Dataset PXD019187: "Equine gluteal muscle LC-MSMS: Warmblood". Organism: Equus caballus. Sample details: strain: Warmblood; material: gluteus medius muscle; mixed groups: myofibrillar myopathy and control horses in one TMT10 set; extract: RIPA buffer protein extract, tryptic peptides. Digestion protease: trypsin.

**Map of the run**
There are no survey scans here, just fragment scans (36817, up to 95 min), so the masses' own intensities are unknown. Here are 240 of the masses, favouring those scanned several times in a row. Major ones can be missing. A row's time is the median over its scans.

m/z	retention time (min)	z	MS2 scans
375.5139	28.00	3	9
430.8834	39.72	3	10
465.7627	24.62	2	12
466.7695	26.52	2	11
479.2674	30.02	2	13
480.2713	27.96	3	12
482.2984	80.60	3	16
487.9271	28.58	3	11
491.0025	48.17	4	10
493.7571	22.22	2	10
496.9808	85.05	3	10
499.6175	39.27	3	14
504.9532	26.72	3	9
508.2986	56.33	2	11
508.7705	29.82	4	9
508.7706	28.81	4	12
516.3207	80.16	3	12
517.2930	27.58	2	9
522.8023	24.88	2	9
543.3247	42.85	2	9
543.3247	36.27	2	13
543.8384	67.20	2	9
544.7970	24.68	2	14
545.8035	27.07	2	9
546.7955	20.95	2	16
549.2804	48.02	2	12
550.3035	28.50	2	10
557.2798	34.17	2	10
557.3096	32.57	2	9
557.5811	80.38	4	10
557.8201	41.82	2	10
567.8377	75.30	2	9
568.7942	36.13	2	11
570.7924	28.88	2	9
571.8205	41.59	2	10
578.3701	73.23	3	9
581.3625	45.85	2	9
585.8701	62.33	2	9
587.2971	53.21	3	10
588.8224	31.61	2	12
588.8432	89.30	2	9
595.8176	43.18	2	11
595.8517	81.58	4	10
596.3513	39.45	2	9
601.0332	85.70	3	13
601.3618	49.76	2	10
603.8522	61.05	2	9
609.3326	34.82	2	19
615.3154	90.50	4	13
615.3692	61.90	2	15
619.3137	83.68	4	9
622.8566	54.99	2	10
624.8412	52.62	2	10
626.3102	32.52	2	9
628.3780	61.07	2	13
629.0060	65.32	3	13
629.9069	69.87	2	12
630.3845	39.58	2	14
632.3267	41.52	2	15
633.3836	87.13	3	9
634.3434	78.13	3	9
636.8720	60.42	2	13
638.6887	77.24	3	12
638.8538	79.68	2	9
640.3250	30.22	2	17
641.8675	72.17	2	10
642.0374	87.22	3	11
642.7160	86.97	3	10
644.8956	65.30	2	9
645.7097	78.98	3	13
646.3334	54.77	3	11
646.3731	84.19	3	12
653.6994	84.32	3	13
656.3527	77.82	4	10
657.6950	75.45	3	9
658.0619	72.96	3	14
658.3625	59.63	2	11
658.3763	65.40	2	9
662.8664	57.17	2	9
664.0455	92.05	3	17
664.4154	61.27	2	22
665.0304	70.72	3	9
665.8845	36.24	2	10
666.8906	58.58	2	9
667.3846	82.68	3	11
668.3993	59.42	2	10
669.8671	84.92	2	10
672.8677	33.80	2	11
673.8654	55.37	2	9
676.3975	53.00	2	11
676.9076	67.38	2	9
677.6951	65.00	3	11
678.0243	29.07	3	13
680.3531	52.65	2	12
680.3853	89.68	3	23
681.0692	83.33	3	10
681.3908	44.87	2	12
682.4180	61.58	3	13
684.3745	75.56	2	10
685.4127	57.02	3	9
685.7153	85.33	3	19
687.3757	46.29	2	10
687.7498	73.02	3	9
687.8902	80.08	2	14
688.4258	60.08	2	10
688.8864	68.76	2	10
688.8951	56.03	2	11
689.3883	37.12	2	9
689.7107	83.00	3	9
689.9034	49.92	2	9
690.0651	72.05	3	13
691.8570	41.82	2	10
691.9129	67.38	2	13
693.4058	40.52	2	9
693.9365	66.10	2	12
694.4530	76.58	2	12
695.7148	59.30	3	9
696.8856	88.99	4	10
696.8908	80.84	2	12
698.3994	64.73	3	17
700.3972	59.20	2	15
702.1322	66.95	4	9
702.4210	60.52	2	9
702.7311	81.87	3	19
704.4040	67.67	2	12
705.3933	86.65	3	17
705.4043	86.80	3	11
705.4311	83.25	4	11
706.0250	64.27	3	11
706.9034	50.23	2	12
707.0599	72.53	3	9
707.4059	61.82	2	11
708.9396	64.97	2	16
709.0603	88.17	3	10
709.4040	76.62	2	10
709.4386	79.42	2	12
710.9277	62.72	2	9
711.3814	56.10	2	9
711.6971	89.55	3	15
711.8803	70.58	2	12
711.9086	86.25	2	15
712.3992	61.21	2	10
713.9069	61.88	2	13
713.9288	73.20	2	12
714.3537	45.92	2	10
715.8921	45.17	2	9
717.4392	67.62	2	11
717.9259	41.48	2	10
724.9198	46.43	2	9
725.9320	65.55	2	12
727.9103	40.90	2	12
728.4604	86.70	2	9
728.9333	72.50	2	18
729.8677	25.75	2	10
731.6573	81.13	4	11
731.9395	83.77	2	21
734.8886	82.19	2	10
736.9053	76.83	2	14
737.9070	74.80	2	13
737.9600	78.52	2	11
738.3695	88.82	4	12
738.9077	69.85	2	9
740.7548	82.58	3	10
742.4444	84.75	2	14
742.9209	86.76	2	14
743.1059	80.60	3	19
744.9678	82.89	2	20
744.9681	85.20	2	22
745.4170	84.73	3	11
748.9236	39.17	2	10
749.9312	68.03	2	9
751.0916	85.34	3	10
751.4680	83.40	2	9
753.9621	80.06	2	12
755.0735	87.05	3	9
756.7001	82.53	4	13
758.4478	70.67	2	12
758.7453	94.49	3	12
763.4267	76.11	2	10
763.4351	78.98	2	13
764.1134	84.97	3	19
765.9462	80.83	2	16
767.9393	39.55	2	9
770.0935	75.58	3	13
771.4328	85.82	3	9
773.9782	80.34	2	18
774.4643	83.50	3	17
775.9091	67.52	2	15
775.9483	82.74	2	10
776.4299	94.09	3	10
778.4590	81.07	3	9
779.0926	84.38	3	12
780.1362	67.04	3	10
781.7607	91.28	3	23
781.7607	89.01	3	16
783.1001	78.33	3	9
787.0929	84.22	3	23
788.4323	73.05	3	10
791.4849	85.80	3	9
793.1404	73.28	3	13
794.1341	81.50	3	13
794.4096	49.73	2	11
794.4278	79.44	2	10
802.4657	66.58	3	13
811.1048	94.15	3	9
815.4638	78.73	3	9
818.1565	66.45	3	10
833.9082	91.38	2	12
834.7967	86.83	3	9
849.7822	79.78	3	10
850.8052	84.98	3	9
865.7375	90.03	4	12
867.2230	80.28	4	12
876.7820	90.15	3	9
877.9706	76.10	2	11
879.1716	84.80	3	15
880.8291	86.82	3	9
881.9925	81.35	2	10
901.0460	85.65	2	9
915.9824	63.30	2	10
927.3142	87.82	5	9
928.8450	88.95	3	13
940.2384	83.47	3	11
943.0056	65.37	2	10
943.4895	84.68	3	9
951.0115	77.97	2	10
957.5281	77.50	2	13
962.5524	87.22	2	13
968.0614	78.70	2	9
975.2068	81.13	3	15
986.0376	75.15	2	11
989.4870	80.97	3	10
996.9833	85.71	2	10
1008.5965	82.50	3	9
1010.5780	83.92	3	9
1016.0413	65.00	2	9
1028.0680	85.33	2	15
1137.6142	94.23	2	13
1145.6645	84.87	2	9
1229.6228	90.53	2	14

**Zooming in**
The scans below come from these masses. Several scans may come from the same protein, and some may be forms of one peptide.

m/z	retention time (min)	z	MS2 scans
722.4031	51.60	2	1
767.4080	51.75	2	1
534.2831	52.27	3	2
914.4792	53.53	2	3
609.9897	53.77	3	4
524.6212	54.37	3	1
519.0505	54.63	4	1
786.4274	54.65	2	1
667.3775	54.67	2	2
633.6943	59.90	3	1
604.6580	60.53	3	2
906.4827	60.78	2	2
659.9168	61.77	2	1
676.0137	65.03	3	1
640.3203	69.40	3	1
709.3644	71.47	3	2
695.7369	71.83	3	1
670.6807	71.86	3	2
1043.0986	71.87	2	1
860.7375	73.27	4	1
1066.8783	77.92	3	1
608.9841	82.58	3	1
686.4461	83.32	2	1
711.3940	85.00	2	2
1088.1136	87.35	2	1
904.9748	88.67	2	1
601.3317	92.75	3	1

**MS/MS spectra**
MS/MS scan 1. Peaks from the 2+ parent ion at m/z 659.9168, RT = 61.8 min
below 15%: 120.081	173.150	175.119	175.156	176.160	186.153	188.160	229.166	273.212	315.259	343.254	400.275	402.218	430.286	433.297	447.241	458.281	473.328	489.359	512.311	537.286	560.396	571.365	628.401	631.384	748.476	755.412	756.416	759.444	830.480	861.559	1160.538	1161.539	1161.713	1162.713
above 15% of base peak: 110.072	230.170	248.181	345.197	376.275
Sequences that fit:
* (tmt)-DLISTAIK(tmt) - 0.99
Source protein: Alpha-hemoglobin-stabilizing protein (AHSP, F6RTV5)
Marked peaks: y1 376.275, y2 489.359, y3 560.396, y5 748.476, y6 861.559, b1 345.197, b2 458.281, b3 571.365, b5 759.444, b6 830.480, a2 430.286, cleaved tag 230.170

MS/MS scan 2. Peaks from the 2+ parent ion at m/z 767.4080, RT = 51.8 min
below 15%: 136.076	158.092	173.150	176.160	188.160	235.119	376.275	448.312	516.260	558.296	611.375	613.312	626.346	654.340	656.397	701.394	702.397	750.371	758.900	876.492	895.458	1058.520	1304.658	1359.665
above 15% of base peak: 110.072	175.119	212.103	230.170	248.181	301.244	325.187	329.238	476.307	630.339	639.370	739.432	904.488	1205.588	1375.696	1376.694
Sequences that fit:
* (tmt)-VFYQHPNLMR - 0.99
Source protein: Ryanodine receptor 1 (RYR1, A0A3Q2ID92)
Marked peaks: y1 175.119, y5 630.339, y7 895.458, y8 1058.520, y9 1205.588, b1 329.238, b2 476.307, b3 639.370, b5 904.488, b7(2+) 558.296, y1-NH3 158.092, y4-NH3 516.260, y5-NH3 613.312, y6-NH3 750.371, a1 301.244, a2 448.312, a3 611.375, a5 876.492, prec-NH3(2+) 758.900, int. PN 212.103, int. HP 235.119, int. PNL 325.187, Imm-H 110.072, Imm-Y 136.076, cleaved tag 230.170

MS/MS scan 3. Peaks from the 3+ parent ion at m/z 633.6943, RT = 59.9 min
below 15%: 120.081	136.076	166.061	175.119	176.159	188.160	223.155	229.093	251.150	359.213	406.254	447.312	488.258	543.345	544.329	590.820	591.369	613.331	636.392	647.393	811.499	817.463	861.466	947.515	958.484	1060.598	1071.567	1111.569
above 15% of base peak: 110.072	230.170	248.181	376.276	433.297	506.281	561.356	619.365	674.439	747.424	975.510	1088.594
Sequences that fit:
* (tmt)-EFLQNNLHLQGK(tmt) - 0.99
Source protein: Ryanodine receptor 1 (RYR1, A0A3Q2ID92)
Marked peaks: y1 376.276, y2 433.297, y3 561.356, y4 674.439, y5 811.499, y5(2+) 406.254, b1 359.213, b2 506.281, b3 619.365, b4 747.424, b5 861.466, b6 975.510, b7 1088.594, b8(2+) 613.331, y3-H2O 543.345, y3-NH3 544.329, b6-NH3 958.484, b7-NH3 1071.567, a3 591.369, a6 947.515, a7 1060.598, int. LH-CO 223.155, int. NN 229.093, int. LH 251.150, Imm-H 110.072, Imm-F 120.081, cleaved tag 230.170

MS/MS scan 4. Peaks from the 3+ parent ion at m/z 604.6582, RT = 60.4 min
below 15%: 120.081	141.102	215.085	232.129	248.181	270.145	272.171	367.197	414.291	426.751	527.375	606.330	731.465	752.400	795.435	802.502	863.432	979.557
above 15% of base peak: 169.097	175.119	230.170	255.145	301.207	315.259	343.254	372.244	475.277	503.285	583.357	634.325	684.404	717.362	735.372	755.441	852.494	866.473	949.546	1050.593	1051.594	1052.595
Sequences that fit:
* (tmt)-AAMMTQPPATPTLPR - 0.99
Source protein: Ryanodine receptor 1 (RYR1, A0A3Q2ID92)
Marked peaks: y1 175.119, y2 272.171, y5 583.357, y6 684.404, y7 755.441, y8 852.494, y8(2+) 426.751, y9 949.546, y9(2+) 475.277, b1 301.207, b2 372.244, b3 503.285, b4 634.325, b5 735.372, b6 863.432, y2-NH3 255.145, b5-H2O 717.362, a4 606.330, int. PA-CO 141.102, int. PA 169.097, int. PAT 270.145, int. PPAT 367.197, cleaved tag 230.170

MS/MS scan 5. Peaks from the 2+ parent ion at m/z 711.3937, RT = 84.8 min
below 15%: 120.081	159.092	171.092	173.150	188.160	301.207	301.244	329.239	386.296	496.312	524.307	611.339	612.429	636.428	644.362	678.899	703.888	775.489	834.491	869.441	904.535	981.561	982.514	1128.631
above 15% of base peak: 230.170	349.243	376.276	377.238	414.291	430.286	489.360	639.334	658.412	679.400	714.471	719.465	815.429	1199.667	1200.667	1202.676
Sequences that fit:
* (tmt)-FFDM(ox)FLK(tmt) - 0.99
Source protein: Ryanodine receptor 1 (RYR1, A0A3Q2ID92)
Marked peaks: y1 376.276, y2 489.360, y3 636.428, b1 377.238, b2 524.307, b3 639.334, y4-CH4SO 719.465, y5-CH4SO 834.491, y6-CH4SO 981.561, b5-CH4SO 869.441, b6-CH4SO 982.514, a1 349.243, a2 496.312, a3 611.339, prec-CH4SO(2+) 679.400, Imm-F 120.081, cleaved tag 230.170

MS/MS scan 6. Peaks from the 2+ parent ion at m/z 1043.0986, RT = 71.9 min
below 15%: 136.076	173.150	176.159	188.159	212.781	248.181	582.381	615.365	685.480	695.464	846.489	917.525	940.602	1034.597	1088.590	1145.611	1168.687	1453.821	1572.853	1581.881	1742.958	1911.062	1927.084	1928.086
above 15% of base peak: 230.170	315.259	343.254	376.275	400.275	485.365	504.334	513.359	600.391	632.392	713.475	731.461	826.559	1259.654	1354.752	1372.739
Sequences that fit:
* (tmt)-LGISILNGGNADVQQK(tmt) - 0.99
Source protein: Ryanodine receptor 1 (RYR1, A0A3Q2ID92)
Marked peaks: y1 376.275, y2 504.334, y3 632.392, y4 731.461, y5 846.489, y6 917.525, y8 1088.590, y9 1145.611, y10 1259.654, y11 1372.739, y13 1572.853, y15 1742.958, b1 343.254, b2 400.275, b3 513.359, b4 600.391, b5 713.475, b6 826.559, b7 940.602, b10 1168.687, b12 1354.752, b13 1453.821, b14 1581.881, y3-NH3 615.365, b4-H2O 582.381, b5-H2O 695.464, a1 315.259, a3 485.365, a5 685.480, prec-NH3(2+) 1034.597, cleaved tag 230.170

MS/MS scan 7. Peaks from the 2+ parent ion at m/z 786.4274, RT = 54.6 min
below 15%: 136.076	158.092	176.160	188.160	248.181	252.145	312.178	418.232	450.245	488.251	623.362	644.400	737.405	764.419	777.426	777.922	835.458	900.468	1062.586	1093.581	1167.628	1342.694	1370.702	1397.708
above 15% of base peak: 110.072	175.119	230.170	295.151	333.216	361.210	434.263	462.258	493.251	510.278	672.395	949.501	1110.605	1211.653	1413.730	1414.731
Sequences that fit:
* (tmt)-MTPLYNLPTHR - 0.99
Source protein: Ryanodine receptor 1 (RYR1, A0A3Q2ID92)
Marked peaks: y1 175.119, y2 312.178, y4 510.278, y5 623.362, y6 737.405, y7 900.468, y9 1110.605, y10 1211.653, b1 361.210, b2 462.258, b4 672.395, b5 835.458, b6 949.501, b7 1062.586, y1-NH3 158.092, y2-NH3 295.151, y4-NH3 493.251, y9-NH3 1093.581, a1 333.216, a2 434.263, a4 644.400, prec-H2O(2+) 777.426, prec-NH3(2+) 777.922, int. PLYN 488.251, Imm-H 110.072, Imm-Y 136.076, cleaved tag 230.170

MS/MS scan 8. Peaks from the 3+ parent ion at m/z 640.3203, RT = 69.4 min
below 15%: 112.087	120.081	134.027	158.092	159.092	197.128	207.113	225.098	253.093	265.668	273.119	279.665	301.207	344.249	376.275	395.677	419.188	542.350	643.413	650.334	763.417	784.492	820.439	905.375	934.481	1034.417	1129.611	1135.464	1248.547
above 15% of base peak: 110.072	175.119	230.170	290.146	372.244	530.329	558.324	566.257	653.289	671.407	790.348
Sequences that fit:
* (tmt)-AAWILTEDHSFEDR - 0.99
Source protein: Ryanodine receptor 1 (RYR1, A0A3Q2ID92)
Marked peaks: y1 175.119, y2 290.146, y3 419.188, y4 566.257, y5 653.289, y6 790.348, y6(2+) 395.677, y7 905.375, y8 1034.417, y9 1135.464, y10 1248.547, b1 301.207, b2 372.244, b3 558.324, b4 671.407, b5 784.492, b8 1129.611, y1-NH3 158.092, y2-NH3 273.119, a2 344.249, a3 530.329, a4 643.413, int. HS 225.098, int. DH 253.093, Imm-H 110.072, Imm-R-NH3 112.087, Imm-F 120.081, Imm-W 159.092, cleaved tag 230.170

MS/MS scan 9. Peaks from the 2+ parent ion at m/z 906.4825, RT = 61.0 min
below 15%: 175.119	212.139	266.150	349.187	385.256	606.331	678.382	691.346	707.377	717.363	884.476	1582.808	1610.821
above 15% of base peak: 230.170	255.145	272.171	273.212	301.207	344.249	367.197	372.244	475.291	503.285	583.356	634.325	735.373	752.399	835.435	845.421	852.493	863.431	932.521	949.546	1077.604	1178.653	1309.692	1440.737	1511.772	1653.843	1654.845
Same neutral mass as scan 4, in a different charge state. Recurring here: that scan's b4, b5, b6, y1, y2, y5, y8 and y9.
Sequences that fit:
* (tmt)-AAMMTQPPATPTLPR - 0.99
Source protein: Ryanodine receptor 1 (RYR1, A0A3Q2ID92)
Marked peaks: y1 175.119, y2 272.171, y3 385.256, y5 583.356, y8 852.493, y9 949.546, y10 1077.604, y11 1178.653, y12 1309.692, y13 1440.737, y14 1511.772, b1 301.207, b2 372.244, b3 503.285, b4 634.325, b5 735.373, b6 863.431, y2-NH3 255.145, y9-NH3 932.521, b5-H2O 717.363, b6-H2O 845.421, a1 273.212, a2 344.249, a4 606.331, a5 707.377, a6 835.435, int. PPA 266.150, int. PPAT 367.197, cleaved tag 230.170

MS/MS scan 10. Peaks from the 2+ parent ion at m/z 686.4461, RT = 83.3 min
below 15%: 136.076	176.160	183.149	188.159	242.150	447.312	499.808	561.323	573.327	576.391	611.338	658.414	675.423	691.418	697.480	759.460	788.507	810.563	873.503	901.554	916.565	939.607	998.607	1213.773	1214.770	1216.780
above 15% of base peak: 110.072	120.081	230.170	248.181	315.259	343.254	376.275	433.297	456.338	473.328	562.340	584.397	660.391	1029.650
Sequences that fit:
* (tmt)-ILQLIEGK(tmt) - 0.99
Source protein: 3'(2'),5'-bisphosphate nucleotidase 1 (BPNT1, A0A3Q2HBV4)
Marked peaks: y1 376.275, y2 433.297, y3 562.340, y4 675.423, y5 788.507, y6 916.565, y7 1029.650, b1 343.254, b2 456.338, b3 584.397, b4 697.480, b5 810.563, b6 939.607, a1 315.259, cleaved tag 230.170

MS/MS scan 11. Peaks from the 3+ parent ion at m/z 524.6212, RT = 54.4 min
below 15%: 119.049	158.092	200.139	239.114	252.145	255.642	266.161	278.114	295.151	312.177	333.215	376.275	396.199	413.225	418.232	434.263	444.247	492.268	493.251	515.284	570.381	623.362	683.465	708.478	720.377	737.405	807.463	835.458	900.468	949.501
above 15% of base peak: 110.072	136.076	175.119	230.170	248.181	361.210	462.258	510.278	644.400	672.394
The same neutral mass as scan 7, at another charge and at about the same time. Recurring here: scan 7's b5, b6, y1, y2, y4, y5, y6 and y7.
Sequences that fit:
* (tmt)-MTPLYNLPTHR - 0.99
Source protein: Ryanodine receptor 1 (RYR1, A0A3Q2ID92)
Marked peaks: y1 175.119, y2 312.177, y3 413.225, y4 510.278, y4(2+) 255.642, y5 623.362, y6 737.405, y7 900.468, b1 361.210, b2 462.258, b4 672.394, b5 835.458, b6 949.501, y1-NH3 158.092, y2-NH3 295.151, y3-NH3 396.199, y4-H2O 492.268, y4-NH3 493.251, y6-NH3 720.377, b2-H2O 444.247, a1 333.215, a2 434.263, a4 644.400, a5 807.463, int. TH 239.114, int. YN 278.114, Imm-H 110.072, Imm-Y 136.076, cleaved tag 230.170

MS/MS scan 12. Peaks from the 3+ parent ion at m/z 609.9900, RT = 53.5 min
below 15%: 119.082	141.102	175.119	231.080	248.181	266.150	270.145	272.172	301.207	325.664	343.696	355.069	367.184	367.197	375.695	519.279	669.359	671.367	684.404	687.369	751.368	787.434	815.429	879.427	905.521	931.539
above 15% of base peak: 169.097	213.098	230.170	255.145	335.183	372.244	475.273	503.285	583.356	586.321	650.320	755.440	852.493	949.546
Relative to scan 4, this peptide measures about 16.00 Da heavier. Shared peaks include that scan's y1, y2, y5, y6, y7, y8, y9 and y9(2+). Moved by the same mass: that scan's b4 to 650.320, b5 to 751.368, b6 to 879.427.
Sequences that fit:
* (tmt)-AAMM(ox)TQPPATPTLPR - 0.90
* (tmt)-AAM(ox)MTQPPATPTLPR - 0.10
Source protein: Ryanodine receptor 1 (RYR1, A0A3Q2ID92)
Marked peaks, assuming the first: y1 175.119, y2 272.172, y5 583.356, y6 684.404, y7 755.440, y8 852.493, y9 949.546, y9(2+) 475.273, b1 301.207, b2 372.244, b3 503.285, b4 650.320, b5 751.368, b6 879.427, y2-NH3 255.145, y9-H2O 931.539, b4-CH4SO 586.321, b5-CH4SO 687.369, b6-CH4SO 815.429, int. PA-CO 141.102, int. PA 169.097, int. PPA 266.150, int. PAT 270.145, int. PPAT 367.197, cleaved tag 230.170

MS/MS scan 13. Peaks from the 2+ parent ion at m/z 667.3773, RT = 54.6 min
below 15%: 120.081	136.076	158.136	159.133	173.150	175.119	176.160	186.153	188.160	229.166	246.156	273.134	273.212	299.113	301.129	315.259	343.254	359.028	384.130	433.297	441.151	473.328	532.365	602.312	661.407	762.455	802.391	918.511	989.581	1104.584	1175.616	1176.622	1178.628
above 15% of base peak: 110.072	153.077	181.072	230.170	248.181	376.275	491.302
Sequences that fit:
* (tmt)-WGEAEVGK(tmt) - 0.99
Source protein: Ryanodine receptor 1 (RYR1, A0A3Q2ID92)
Marked peaks: y1 376.275, y2 433.297, y3 532.365, y4 661.407, y7 918.511, b3 602.312, b5 802.391, cleaved tag 230.170

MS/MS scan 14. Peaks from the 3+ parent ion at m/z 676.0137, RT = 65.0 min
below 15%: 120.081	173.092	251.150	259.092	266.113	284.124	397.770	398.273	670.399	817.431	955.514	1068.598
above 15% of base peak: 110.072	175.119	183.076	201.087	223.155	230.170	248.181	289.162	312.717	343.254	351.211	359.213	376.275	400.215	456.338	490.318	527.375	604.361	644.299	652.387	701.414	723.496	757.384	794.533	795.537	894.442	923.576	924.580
Sequences that fit:
* (tmt)-EPLTM(ox)MALHIPEENR - 0.85
* (tmt)-EPLTMM(ox)ALHIPEENR - 0.10
Source protein: Ryanodine receptor 1 (RYR1, A0A3Q2ID92)
Marked peaks, assuming the first: y1 175.119, y2 289.162, y5 644.299, y6 757.384, y7 894.442, b1 359.213, b4 670.399, b5 817.431, b4-H2O 652.387, b7-CH4SO 955.514, b8-CH4SO 1068.598, Imm-H 110.072, cleaved tag 230.170
Apparently also in the isolation window: (tmt)-LIAPVAEEATVPNNK(tmt) (3+), giving y1 376.275, b2 456.338, y2 490.318, b3 527.375, y3 604.361, y4 701.414, b5 723.496, b6 794.533, b7 923.576

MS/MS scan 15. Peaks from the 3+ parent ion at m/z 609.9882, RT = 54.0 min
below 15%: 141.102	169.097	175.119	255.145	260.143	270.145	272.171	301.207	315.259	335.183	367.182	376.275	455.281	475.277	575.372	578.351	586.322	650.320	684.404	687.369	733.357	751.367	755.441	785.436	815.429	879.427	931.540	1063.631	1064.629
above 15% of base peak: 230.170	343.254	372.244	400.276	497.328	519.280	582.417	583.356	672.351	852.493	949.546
The same precursor as scan 12. A modification may sit on another residue here, which would move the fragments between the two sites. The peaks in common include that scan's y1, y2, y5, y6, y7, y8, y9 and y9(2+).
Sequences that fit:
* (tmt)-AAM(ox)MTQPPATPTLPR - 0.99
Source protein: Ryanodine receptor 1 (RYR1, A0A3Q2ID92)
Marked peaks: y1 175.119, y2 272.171, y5 583.356, y6 684.404, y7 755.441, y8 852.493, y9 949.546, y9(2+) 475.277, b1 301.207, b2 372.244, b3 519.280, b4 650.320, b5 751.367, b6 879.427, y2-NH3 255.145, y9-H2O 931.540, b3-CH4SO 455.281, b4-CH4SO 586.322, b5-CH4SO 687.369, b5-H2O 733.357, b6-CH4SO 815.429, int. PA-CO 141.102, int. PA 169.097, int. PAT 270.145, cleaved tag 230.170

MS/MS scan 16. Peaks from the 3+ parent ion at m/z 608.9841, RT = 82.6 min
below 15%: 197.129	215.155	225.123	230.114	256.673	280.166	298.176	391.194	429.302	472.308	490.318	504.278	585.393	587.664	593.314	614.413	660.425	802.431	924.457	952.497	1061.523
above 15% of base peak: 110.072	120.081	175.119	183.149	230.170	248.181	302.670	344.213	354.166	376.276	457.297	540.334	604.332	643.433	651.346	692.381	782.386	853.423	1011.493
Sequences that fit:
* (tmt)-NIM(ox)PLSAAMFLSER - 0.99
Source protein: Ryanodine receptor 1 (RYR1, A0A3Q2ID92)
Marked peaks: y1 175.119, y3 391.194, y4 504.278, y5 651.346, y6 782.386, y7 853.423, y8 924.457, y9 1011.493, b1 344.213, b2 457.297, b3 604.332, b3-CH4SO 540.334, a2 429.302, prec-CH4SO(3+) 587.664, int. SAA 230.114, int. PLS-H2O 280.166, int. PLS 298.176, Imm-F 120.081, cleaved tag 230.170

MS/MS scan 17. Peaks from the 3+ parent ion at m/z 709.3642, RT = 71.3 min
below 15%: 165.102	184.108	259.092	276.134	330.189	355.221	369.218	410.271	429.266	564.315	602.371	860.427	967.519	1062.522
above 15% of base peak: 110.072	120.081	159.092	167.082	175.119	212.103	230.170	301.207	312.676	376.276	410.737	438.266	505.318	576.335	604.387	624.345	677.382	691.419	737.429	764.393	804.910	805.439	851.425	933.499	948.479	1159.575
Sequences that fit:
* (tmt)-AHWLTEPNPSAEELFR - 0.99
Source protein: Ryanodine receptor 1 (RYR1, A0A3Q2ID92)
Marked peaks: y1 175.119, y4 564.315, y6 764.393, y7 851.425, y8 948.479, y9 1062.522, y10 1159.575, b1 301.207, b2 438.266, b3 624.345, b3(2+) 312.676, b4 737.429, b4(2+) 369.218, b6 967.519, b5-H2O(2+) 410.737, a2 410.271, int. PN-CO 184.108, int. PN 212.103, int. EE 259.092, Imm-H 110.072, Imm-F 120.081, Imm-W 159.092, cleaved tag 230.170

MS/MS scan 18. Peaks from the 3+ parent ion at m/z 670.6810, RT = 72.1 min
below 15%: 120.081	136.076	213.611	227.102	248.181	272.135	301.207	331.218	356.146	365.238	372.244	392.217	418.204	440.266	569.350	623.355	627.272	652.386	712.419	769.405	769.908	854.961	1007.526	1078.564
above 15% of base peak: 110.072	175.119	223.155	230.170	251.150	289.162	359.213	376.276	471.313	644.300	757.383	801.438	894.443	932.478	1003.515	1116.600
Against scan 14, this peptide measures about 16.00 Da lighter. Shared peaks include that scan's b1, y1, y2, y5, y6 and y7. Moved by the same mass: scan 14's b5 to 801.438.
Sequences that fit:
* (tmt)-EPLTMMALHIPEENR - 0.99
Source protein: Ryanodine receptor 1 (RYR1, A0A3Q2ID92)
Marked peaks: y1 175.119, y2 289.162, y3 418.204, y5 644.300, y6 757.383, y7 894.443, y8 1007.526, y9 1078.564, b1 359.213, b3 569.350, b5 801.438, b6 932.478, b7 1003.515, b8 1116.600, y2-NH3 272.135, y5-NH3 627.272, b4-H2O 652.386, a1 331.218, int. LH-CO 223.155, int. PE 227.102, int. LH 251.150, int. PEE 356.146, Imm-H 110.072, cleaved tag 230.170

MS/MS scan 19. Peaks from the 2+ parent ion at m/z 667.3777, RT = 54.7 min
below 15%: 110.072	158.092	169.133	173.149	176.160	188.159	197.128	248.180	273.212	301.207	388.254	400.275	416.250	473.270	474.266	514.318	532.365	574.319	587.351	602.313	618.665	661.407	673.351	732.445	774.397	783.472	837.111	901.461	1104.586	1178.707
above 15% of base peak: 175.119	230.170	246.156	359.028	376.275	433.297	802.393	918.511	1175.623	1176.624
The same precursor as scan 13 and at about the same time. Recurring here: scan 13's b3, b5, y1, y2, y3, y4 and y7.
Sequences that fit:
* (tmt)-WGEAEVGK(tmt) - 0.99
Source protein: Ryanodine receptor 1 (RYR1, A0A3Q2ID92)
Marked peaks: y1 376.275, y2 433.297, y3 532.365, y4 661.407, y5 732.445, y7 918.511, b1 416.250, b2 473.270, b3 602.313, b4 673.351, b5 802.393, b6 901.461, a1 388.254, a3 574.319, a5 774.397, cleaved tag 230.170

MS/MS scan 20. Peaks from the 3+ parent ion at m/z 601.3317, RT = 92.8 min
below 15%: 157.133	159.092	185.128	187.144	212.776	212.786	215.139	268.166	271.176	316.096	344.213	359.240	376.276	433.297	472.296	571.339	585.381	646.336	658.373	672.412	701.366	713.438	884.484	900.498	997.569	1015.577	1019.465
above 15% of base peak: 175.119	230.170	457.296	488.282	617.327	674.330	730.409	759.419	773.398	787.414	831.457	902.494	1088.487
Sequences that fit:
* (tmt)-GEGGSGLLATIEEAIR - 0.99
Source protein: Ryanodine receptor 1 (RYR1, A0A3Q2ID92)
Marked peaks: y1 175.119, y3 359.240, y4 488.282, y6 730.409, y7 831.457, y8 902.494, y9 1015.577, b6 674.330, b7 787.414, b8 900.498, y2-NH3 271.176, y8-H2O 884.484, y9-H2O 997.569, a6 646.336, a7 759.419, int. LA-CO 157.133, int. LA 185.128, int. TI-CO 187.144, int. TI 215.139, cleaved tag 230.170

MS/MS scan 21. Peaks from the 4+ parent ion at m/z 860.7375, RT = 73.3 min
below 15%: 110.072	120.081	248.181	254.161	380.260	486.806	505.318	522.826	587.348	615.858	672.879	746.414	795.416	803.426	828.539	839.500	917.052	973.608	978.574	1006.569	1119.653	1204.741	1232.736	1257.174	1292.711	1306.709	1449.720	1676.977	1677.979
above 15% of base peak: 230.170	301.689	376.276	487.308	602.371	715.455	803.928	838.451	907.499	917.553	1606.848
Sequences that fit:
* (tmt)-K(tmt)ATVDAEGNFDPRPVETLNVIIPEK(tmt) - 0.99
Source protein: Ryanodine receptor 1 (RYR1, A0A3Q2ID92)
Marked peaks: y1 376.276, y2 505.318, y3 602.371, y3(2+) 301.689, y4 715.455, y5 828.539, y14(2+) 917.553, b3(2+) 380.260, b5 973.608, b5(2+) 487.308, b6(2+) 522.826, b7(2+) 587.348, b8(2+) 615.858, b9(2+) 672.879, b10(2+) 746.414, b11 1606.848, b11(2+) 803.928, b19(2+) 1257.174, b19(3+) 838.451, b20(2+) 1306.709, b11-NH3(2+) 795.416, int. PR 254.161, Imm-F 120.081, cleaved tag 230.170

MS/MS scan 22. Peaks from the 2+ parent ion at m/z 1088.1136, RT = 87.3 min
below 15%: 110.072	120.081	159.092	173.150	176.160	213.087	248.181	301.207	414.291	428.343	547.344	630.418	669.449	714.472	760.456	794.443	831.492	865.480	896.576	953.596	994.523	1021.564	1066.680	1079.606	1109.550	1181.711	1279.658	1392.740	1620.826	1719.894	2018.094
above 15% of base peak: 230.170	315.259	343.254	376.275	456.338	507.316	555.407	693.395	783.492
Sequences that fit:
* (tmt)-IIVNNLGIDEATWMK(tmt) - 0.99
Source protein: Ryanodine receptor 1 (RYR1, A0A3Q2ID92)
Marked peaks: y1 376.275, y2 507.316, y3 693.395, y4 794.443, y5 865.480, y6 994.523, y7 1109.550, y9 1279.658, y10 1392.740, y12 1620.826, y13 1719.894, b1 343.254, b2 456.338, b3 555.407, b4 669.449, b5 783.492, b6 896.576, b7 953.596, b8 1066.680, b9 1181.711, a1 315.259, a2 428.343, prec-NH3(2+) 1079.606, Imm-W 159.092, cleaved tag 230.170

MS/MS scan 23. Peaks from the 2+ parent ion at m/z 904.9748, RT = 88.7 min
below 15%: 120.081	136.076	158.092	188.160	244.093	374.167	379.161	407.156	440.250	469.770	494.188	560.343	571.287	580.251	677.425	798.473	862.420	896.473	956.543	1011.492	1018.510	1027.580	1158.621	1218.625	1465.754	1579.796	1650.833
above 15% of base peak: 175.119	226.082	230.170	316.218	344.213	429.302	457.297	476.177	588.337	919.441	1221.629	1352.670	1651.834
Compared with scan 16, this peptide measures about 16.00 Da lighter. Recurring here: scan 16's b1, b2, y1 and y9. Moved by the same mass: scan 16's b3 to 588.337.
Sequences that fit:
* (tmt)-NIMPLSAAMFLSER - 0.99
Source protein: Ryanodine receptor 1 (RYR1, A0A3Q2ID92)
Marked peaks: y1 175.119, y9 1011.492, y11 1221.629, y12 1352.670, y13 1465.754, b1 344.213, b2 457.297, b3 588.337, b5 798.473, b7 956.543, b8 1027.580, b9 1158.621, y1-NH3 158.092, y3-NH3 374.167, a1 316.218, a2 429.302, a3 560.343, prec-NH3(2+) 896.473, int. PLSAA 440.250, int. PLSAAM 571.287, Imm-F 120.081, cleaved tag 230.170

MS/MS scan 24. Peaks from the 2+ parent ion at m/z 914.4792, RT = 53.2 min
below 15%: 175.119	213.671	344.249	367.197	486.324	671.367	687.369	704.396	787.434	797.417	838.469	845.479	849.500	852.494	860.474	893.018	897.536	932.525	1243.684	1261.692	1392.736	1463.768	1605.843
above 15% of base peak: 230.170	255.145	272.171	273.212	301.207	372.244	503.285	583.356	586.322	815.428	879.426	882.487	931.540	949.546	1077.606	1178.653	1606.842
The same neutral mass as scan 15, at another charge. A modification may sit on another residue here, which would move the fragments between the two sites. Shared peaks include scan 15's b1, b2, b6, y1, y2, y5, y8 and y9.
Sequences that fit:
* (tmt)-AAMM(ox)TQPPATPTLPR - 0.98
Source protein: Ryanodine receptor 1 (RYR1, A0A3Q2ID92)
Marked peaks: y1 175.119, y2 272.171, y5 583.356, y8 852.494, y9 949.546, y10 1077.606, y11 1178.653, b1 301.207, b2 372.244, b3 503.285, b6 879.426, y2-NH3 255.145, y9-H2O 931.540, y9-NH3 932.525, y12-CH4SO 1261.692, y13-CH4SO 1392.736, y14-CH4SO 1463.768, b4-CH4SO 586.322, b5-CH4SO 687.369, b6-CH4SO 815.428, a1 273.212, a2 344.249, prec-CH4SO(2+) 882.487, int. PPAT 367.197, cleaved tag 230.170

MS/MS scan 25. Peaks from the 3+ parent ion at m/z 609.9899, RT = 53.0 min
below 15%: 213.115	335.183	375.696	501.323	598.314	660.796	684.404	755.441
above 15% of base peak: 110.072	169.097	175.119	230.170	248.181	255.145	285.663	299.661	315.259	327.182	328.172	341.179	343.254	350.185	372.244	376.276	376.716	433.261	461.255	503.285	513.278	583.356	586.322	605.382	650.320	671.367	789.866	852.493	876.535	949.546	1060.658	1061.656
Same precursor as scan 12. Shared peaks include that scan's b3, b4, y1, y5, y6, y7, y8 and y9.
Sequences that fit:
* (tmt)-AAMM(ox)TQPPATPTLPR - 0.99
Source protein: Ryanodine receptor 1 (RYR1, A0A3Q2ID92)
Marked peaks: y1 175.119, y5 583.356, y6 684.404, y7 755.441, y8 852.493, y9 949.546, b2 372.244, b3 503.285, b4 650.320, y2-NH3 255.145, b4-CH4SO 586.322, cleaved tag 230.170

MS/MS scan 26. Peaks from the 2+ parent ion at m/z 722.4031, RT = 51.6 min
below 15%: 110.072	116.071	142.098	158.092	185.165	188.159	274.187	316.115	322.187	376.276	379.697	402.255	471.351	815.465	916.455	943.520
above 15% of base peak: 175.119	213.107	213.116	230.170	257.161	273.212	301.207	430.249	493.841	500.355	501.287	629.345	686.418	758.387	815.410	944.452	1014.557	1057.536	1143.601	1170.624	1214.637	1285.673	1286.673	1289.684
Sequences that fit:
* (tmt)-AEAQEGELLVR - 0.99
Source protein: Ryanodine receptor 1 (RYR1, A0A3Q2ID92)
Marked peaks: y1 175.119, y2 274.187, y4 500.355, y6 686.418, y7 815.465, y8 943.520, y9 1014.557, y10 1143.601, b1 301.207, b2 430.249, b3 501.287, b4 629.345, b5 758.387, b6 815.410, b7 944.452, b8 1057.536, b9 1170.624, y1-NH3 158.092, y2-NH3 257.161, a1 273.212, a2 402.255, a7 916.455, int. EGE 316.115, cleaved tag 230.170

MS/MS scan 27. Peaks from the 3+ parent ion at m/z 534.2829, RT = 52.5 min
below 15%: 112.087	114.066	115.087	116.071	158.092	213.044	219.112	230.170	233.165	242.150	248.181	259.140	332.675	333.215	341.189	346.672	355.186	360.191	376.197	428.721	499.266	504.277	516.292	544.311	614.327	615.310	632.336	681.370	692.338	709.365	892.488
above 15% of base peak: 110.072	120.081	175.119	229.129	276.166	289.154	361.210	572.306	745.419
Sequences that fit:
* (tmt)-MPNHFLQVETR - 0.99
Source protein: Ryanodine receptor 1 (RYR1, A0A3Q2ID92)
Marked peaks: y1 175.119, y2 276.166, y4 504.277, y5 632.336, y6 745.419, y7 892.488, b1 361.210, b3 572.306, b4 709.365, b4(2+) 355.186, b5(2+) 428.721, y1-NH3 158.092, y2-NH3 259.140, y5-H2O 614.327, y5-NH3 615.310, b4-NH3 692.338, b4-NH3(2+) 346.672, a1 333.215, a3 544.311, a4 681.370, int. LQ 242.150, Imm-H 110.072, Imm-R-NH3 112.087, Imm-F 120.081, cleaved tag 230.170

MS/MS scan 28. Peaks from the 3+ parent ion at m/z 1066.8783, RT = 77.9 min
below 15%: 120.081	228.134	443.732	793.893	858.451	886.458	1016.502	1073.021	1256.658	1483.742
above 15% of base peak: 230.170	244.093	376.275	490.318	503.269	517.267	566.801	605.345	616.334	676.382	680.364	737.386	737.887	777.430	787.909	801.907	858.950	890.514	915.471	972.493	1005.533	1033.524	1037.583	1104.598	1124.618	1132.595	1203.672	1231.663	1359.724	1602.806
Sequences that fit:
* (tmt)-REEQNFVVQNEINNMSFLTADNK(tmt) - 0.99
Source protein: Ryanodine receptor 1 (RYR1, A0A3Q2ID92)
Marked peaks: y1 376.275, y2 490.318, y3 605.345, y4 676.382, y5 777.430, y6 890.514, y7 1037.583, y8 1124.618, y11 1483.742, b5 886.458, b5(2+) 443.732, b6 1033.524, b6(2+) 517.267, b7 1132.595, b7(2+) 566.801, b8 1231.663, b8(2+) 616.334, b9 1359.724, b9(2+) 680.364, b10(2+) 737.386, b11 1602.806, b11(2+) 801.907, b12(2+) 858.451, b13(2+) 915.471, b14(2+) 972.493, b6-NH3 1016.502, b16-NH3(2+) 1073.021, a6 1005.533, a7 1104.598, a8 1203.672, int. VQ 228.134, int. NE 244.093, Imm-F 120.081, cleaved tag 230.170, b10(2+) M+1 737.887, b12(2+) M+1 858.950

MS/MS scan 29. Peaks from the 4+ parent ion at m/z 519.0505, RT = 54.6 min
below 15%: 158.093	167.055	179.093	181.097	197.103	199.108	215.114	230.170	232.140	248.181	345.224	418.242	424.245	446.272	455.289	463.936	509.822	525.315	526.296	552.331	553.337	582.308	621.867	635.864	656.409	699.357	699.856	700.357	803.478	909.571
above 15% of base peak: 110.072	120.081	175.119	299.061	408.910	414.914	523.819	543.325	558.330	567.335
Sequences that fit:
* (tmt)-ARPELLHSHFIPTIGR - 0.99
Source protein: Ryanodine receptor 1 (RYR1, A0A3Q2ID92)
Marked peaks: y1 175.119, y2 232.140, y3 345.224, y4 446.272, y5 543.325, y6 656.409, y7 803.478, b6 909.571, b6(2+) 455.289, b7(2+) 523.819, b8(2+) 567.335, b9(2+) 635.864, b9(3+) 424.245, y1-NH3 158.093, y2-NH3 215.114, y5-H2O 525.315, y5-NH3 526.296, b8-H2O(2+) 558.330, int. PT-H2O 181.097, int. PT 199.108, Imm-H 110.072, Imm-F 120.081, cleaved tag 230.170

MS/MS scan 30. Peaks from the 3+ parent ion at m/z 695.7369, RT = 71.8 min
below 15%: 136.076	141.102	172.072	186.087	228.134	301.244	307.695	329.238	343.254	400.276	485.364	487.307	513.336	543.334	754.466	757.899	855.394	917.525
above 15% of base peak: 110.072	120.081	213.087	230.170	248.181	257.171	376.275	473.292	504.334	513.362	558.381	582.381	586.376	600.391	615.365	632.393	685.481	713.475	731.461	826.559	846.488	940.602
Same neutral mass as scan 6, at another charge and at about the same time. Recurring here: scan 6's b6, b7, y1, y2, y3, y4, y5 and y6.
Sequences that fit:
* (tmt)-LGISILNGGNADVQQK(tmt) - 0.99
Source protein: Ryanodine receptor 1 (RYR1, A0A3Q2ID92)
Marked peaks: y1 376.275, y2 504.334, y3 632.393, y4 731.461, y5 846.488, y6 917.525, b1 343.254, b2 400.276, b3 513.362, b4 600.391, b5 713.475, b6 826.559, b7 940.602, y2-NH3 487.307, y3-NH3 615.365, b4-H2O 582.381, a3 485.364, a5 685.481, int. NG 172.072, int. NA 186.087, int. LN 228.134, cleaved tag 230.170

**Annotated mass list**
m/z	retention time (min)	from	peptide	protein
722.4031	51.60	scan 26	(tmt)-AEAQEGELLVR	RYR1
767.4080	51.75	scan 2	(tmt)-VFYQHPNLMR	RYR1
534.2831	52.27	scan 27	(tmt)-MPNHFLQVETR	RYR1
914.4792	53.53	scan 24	(tmt)-AAMM(ox)TQPPATPTLPR	RYR1
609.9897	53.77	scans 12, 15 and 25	(tmt)-AAMM(ox)TQPPATPTLPR	RYR1
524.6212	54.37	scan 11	(tmt)-MTPLYNLPTHR	RYR1
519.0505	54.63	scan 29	(tmt)-ARPELLHSHFIPTIGR	RYR1
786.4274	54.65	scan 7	(tmt)-MTPLYNLPTHR	RYR1
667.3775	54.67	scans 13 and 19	(tmt)-WGEAEVGK(tmt)	RYR1
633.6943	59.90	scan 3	(tmt)-EFLQNNLHLQGK(tmt)	RYR1
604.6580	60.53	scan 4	(tmt)-AAMMTQPPATPTLPR	RYR1
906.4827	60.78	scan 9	(tmt)-AAMMTQPPATPTLPR	RYR1
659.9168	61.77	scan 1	(tmt)-DLISTAIK(tmt)	AHSP
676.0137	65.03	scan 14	(tmt)-EPLTM(ox)MALHIPEENR (site uncertain)	RYR1
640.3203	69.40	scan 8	(tmt)-AAWILTEDHSFEDR	RYR1
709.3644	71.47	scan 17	(tmt)-AHWLTEPNPSAEELFR	RYR1
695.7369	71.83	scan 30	(tmt)-LGISILNGGNADVQQK(tmt)	RYR1
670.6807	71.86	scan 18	(tmt)-EPLTMMALHIPEENR	RYR1
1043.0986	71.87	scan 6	(tmt)-LGISILNGGNADVQQK(tmt)	RYR1
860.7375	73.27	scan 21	(tmt)-K(tmt)ATVDAEGNFDPRPVETLNVIIPEK(tmt)	RYR1
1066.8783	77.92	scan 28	(tmt)-REEQNFVVQNEINNMSFLTADNK(tmt)	RYR1
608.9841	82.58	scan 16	(tmt)-NIM(ox)PLSAAMFLSER	RYR1
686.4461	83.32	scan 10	(tmt)-ILQLIEGK(tmt)	BPNT1
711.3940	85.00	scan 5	(tmt)-FFDM(ox)FLK(tmt)	RYR1
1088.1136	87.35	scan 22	(tmt)-IIVNNLGIDEATWMK(tmt)	RYR1
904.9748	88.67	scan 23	(tmt)-NIMPLSAAMFLSER	RYR1
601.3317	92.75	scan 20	(tmt)-GEGGSGLLATIEEAIR	RYR1

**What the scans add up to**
- Scans 2, 3, 4, 5, 6, 7, 8, 9, 11, 12, 13, 14, 15, 16, 17, 18, 19, 20, 21, 22, 23, 24, 25, 26, 27, 28, 29 and 30: 18 peptides of Ryanodine receptor 1 (RYR1, A0A3Q2ID92). These scans cover residues 1342-1349, 1396-1410, 1571-1584, 1608-1618, 1632-1646, 2191-2200, 2371-2386, 2727-2751, 3323-3337, 3350-3365, 3386-3396, 3422-3437, 3454-3476, 3552-3563, 3639-3649, 3660-3673, 3801-3816 and 4062-4068 of its 5038 residues.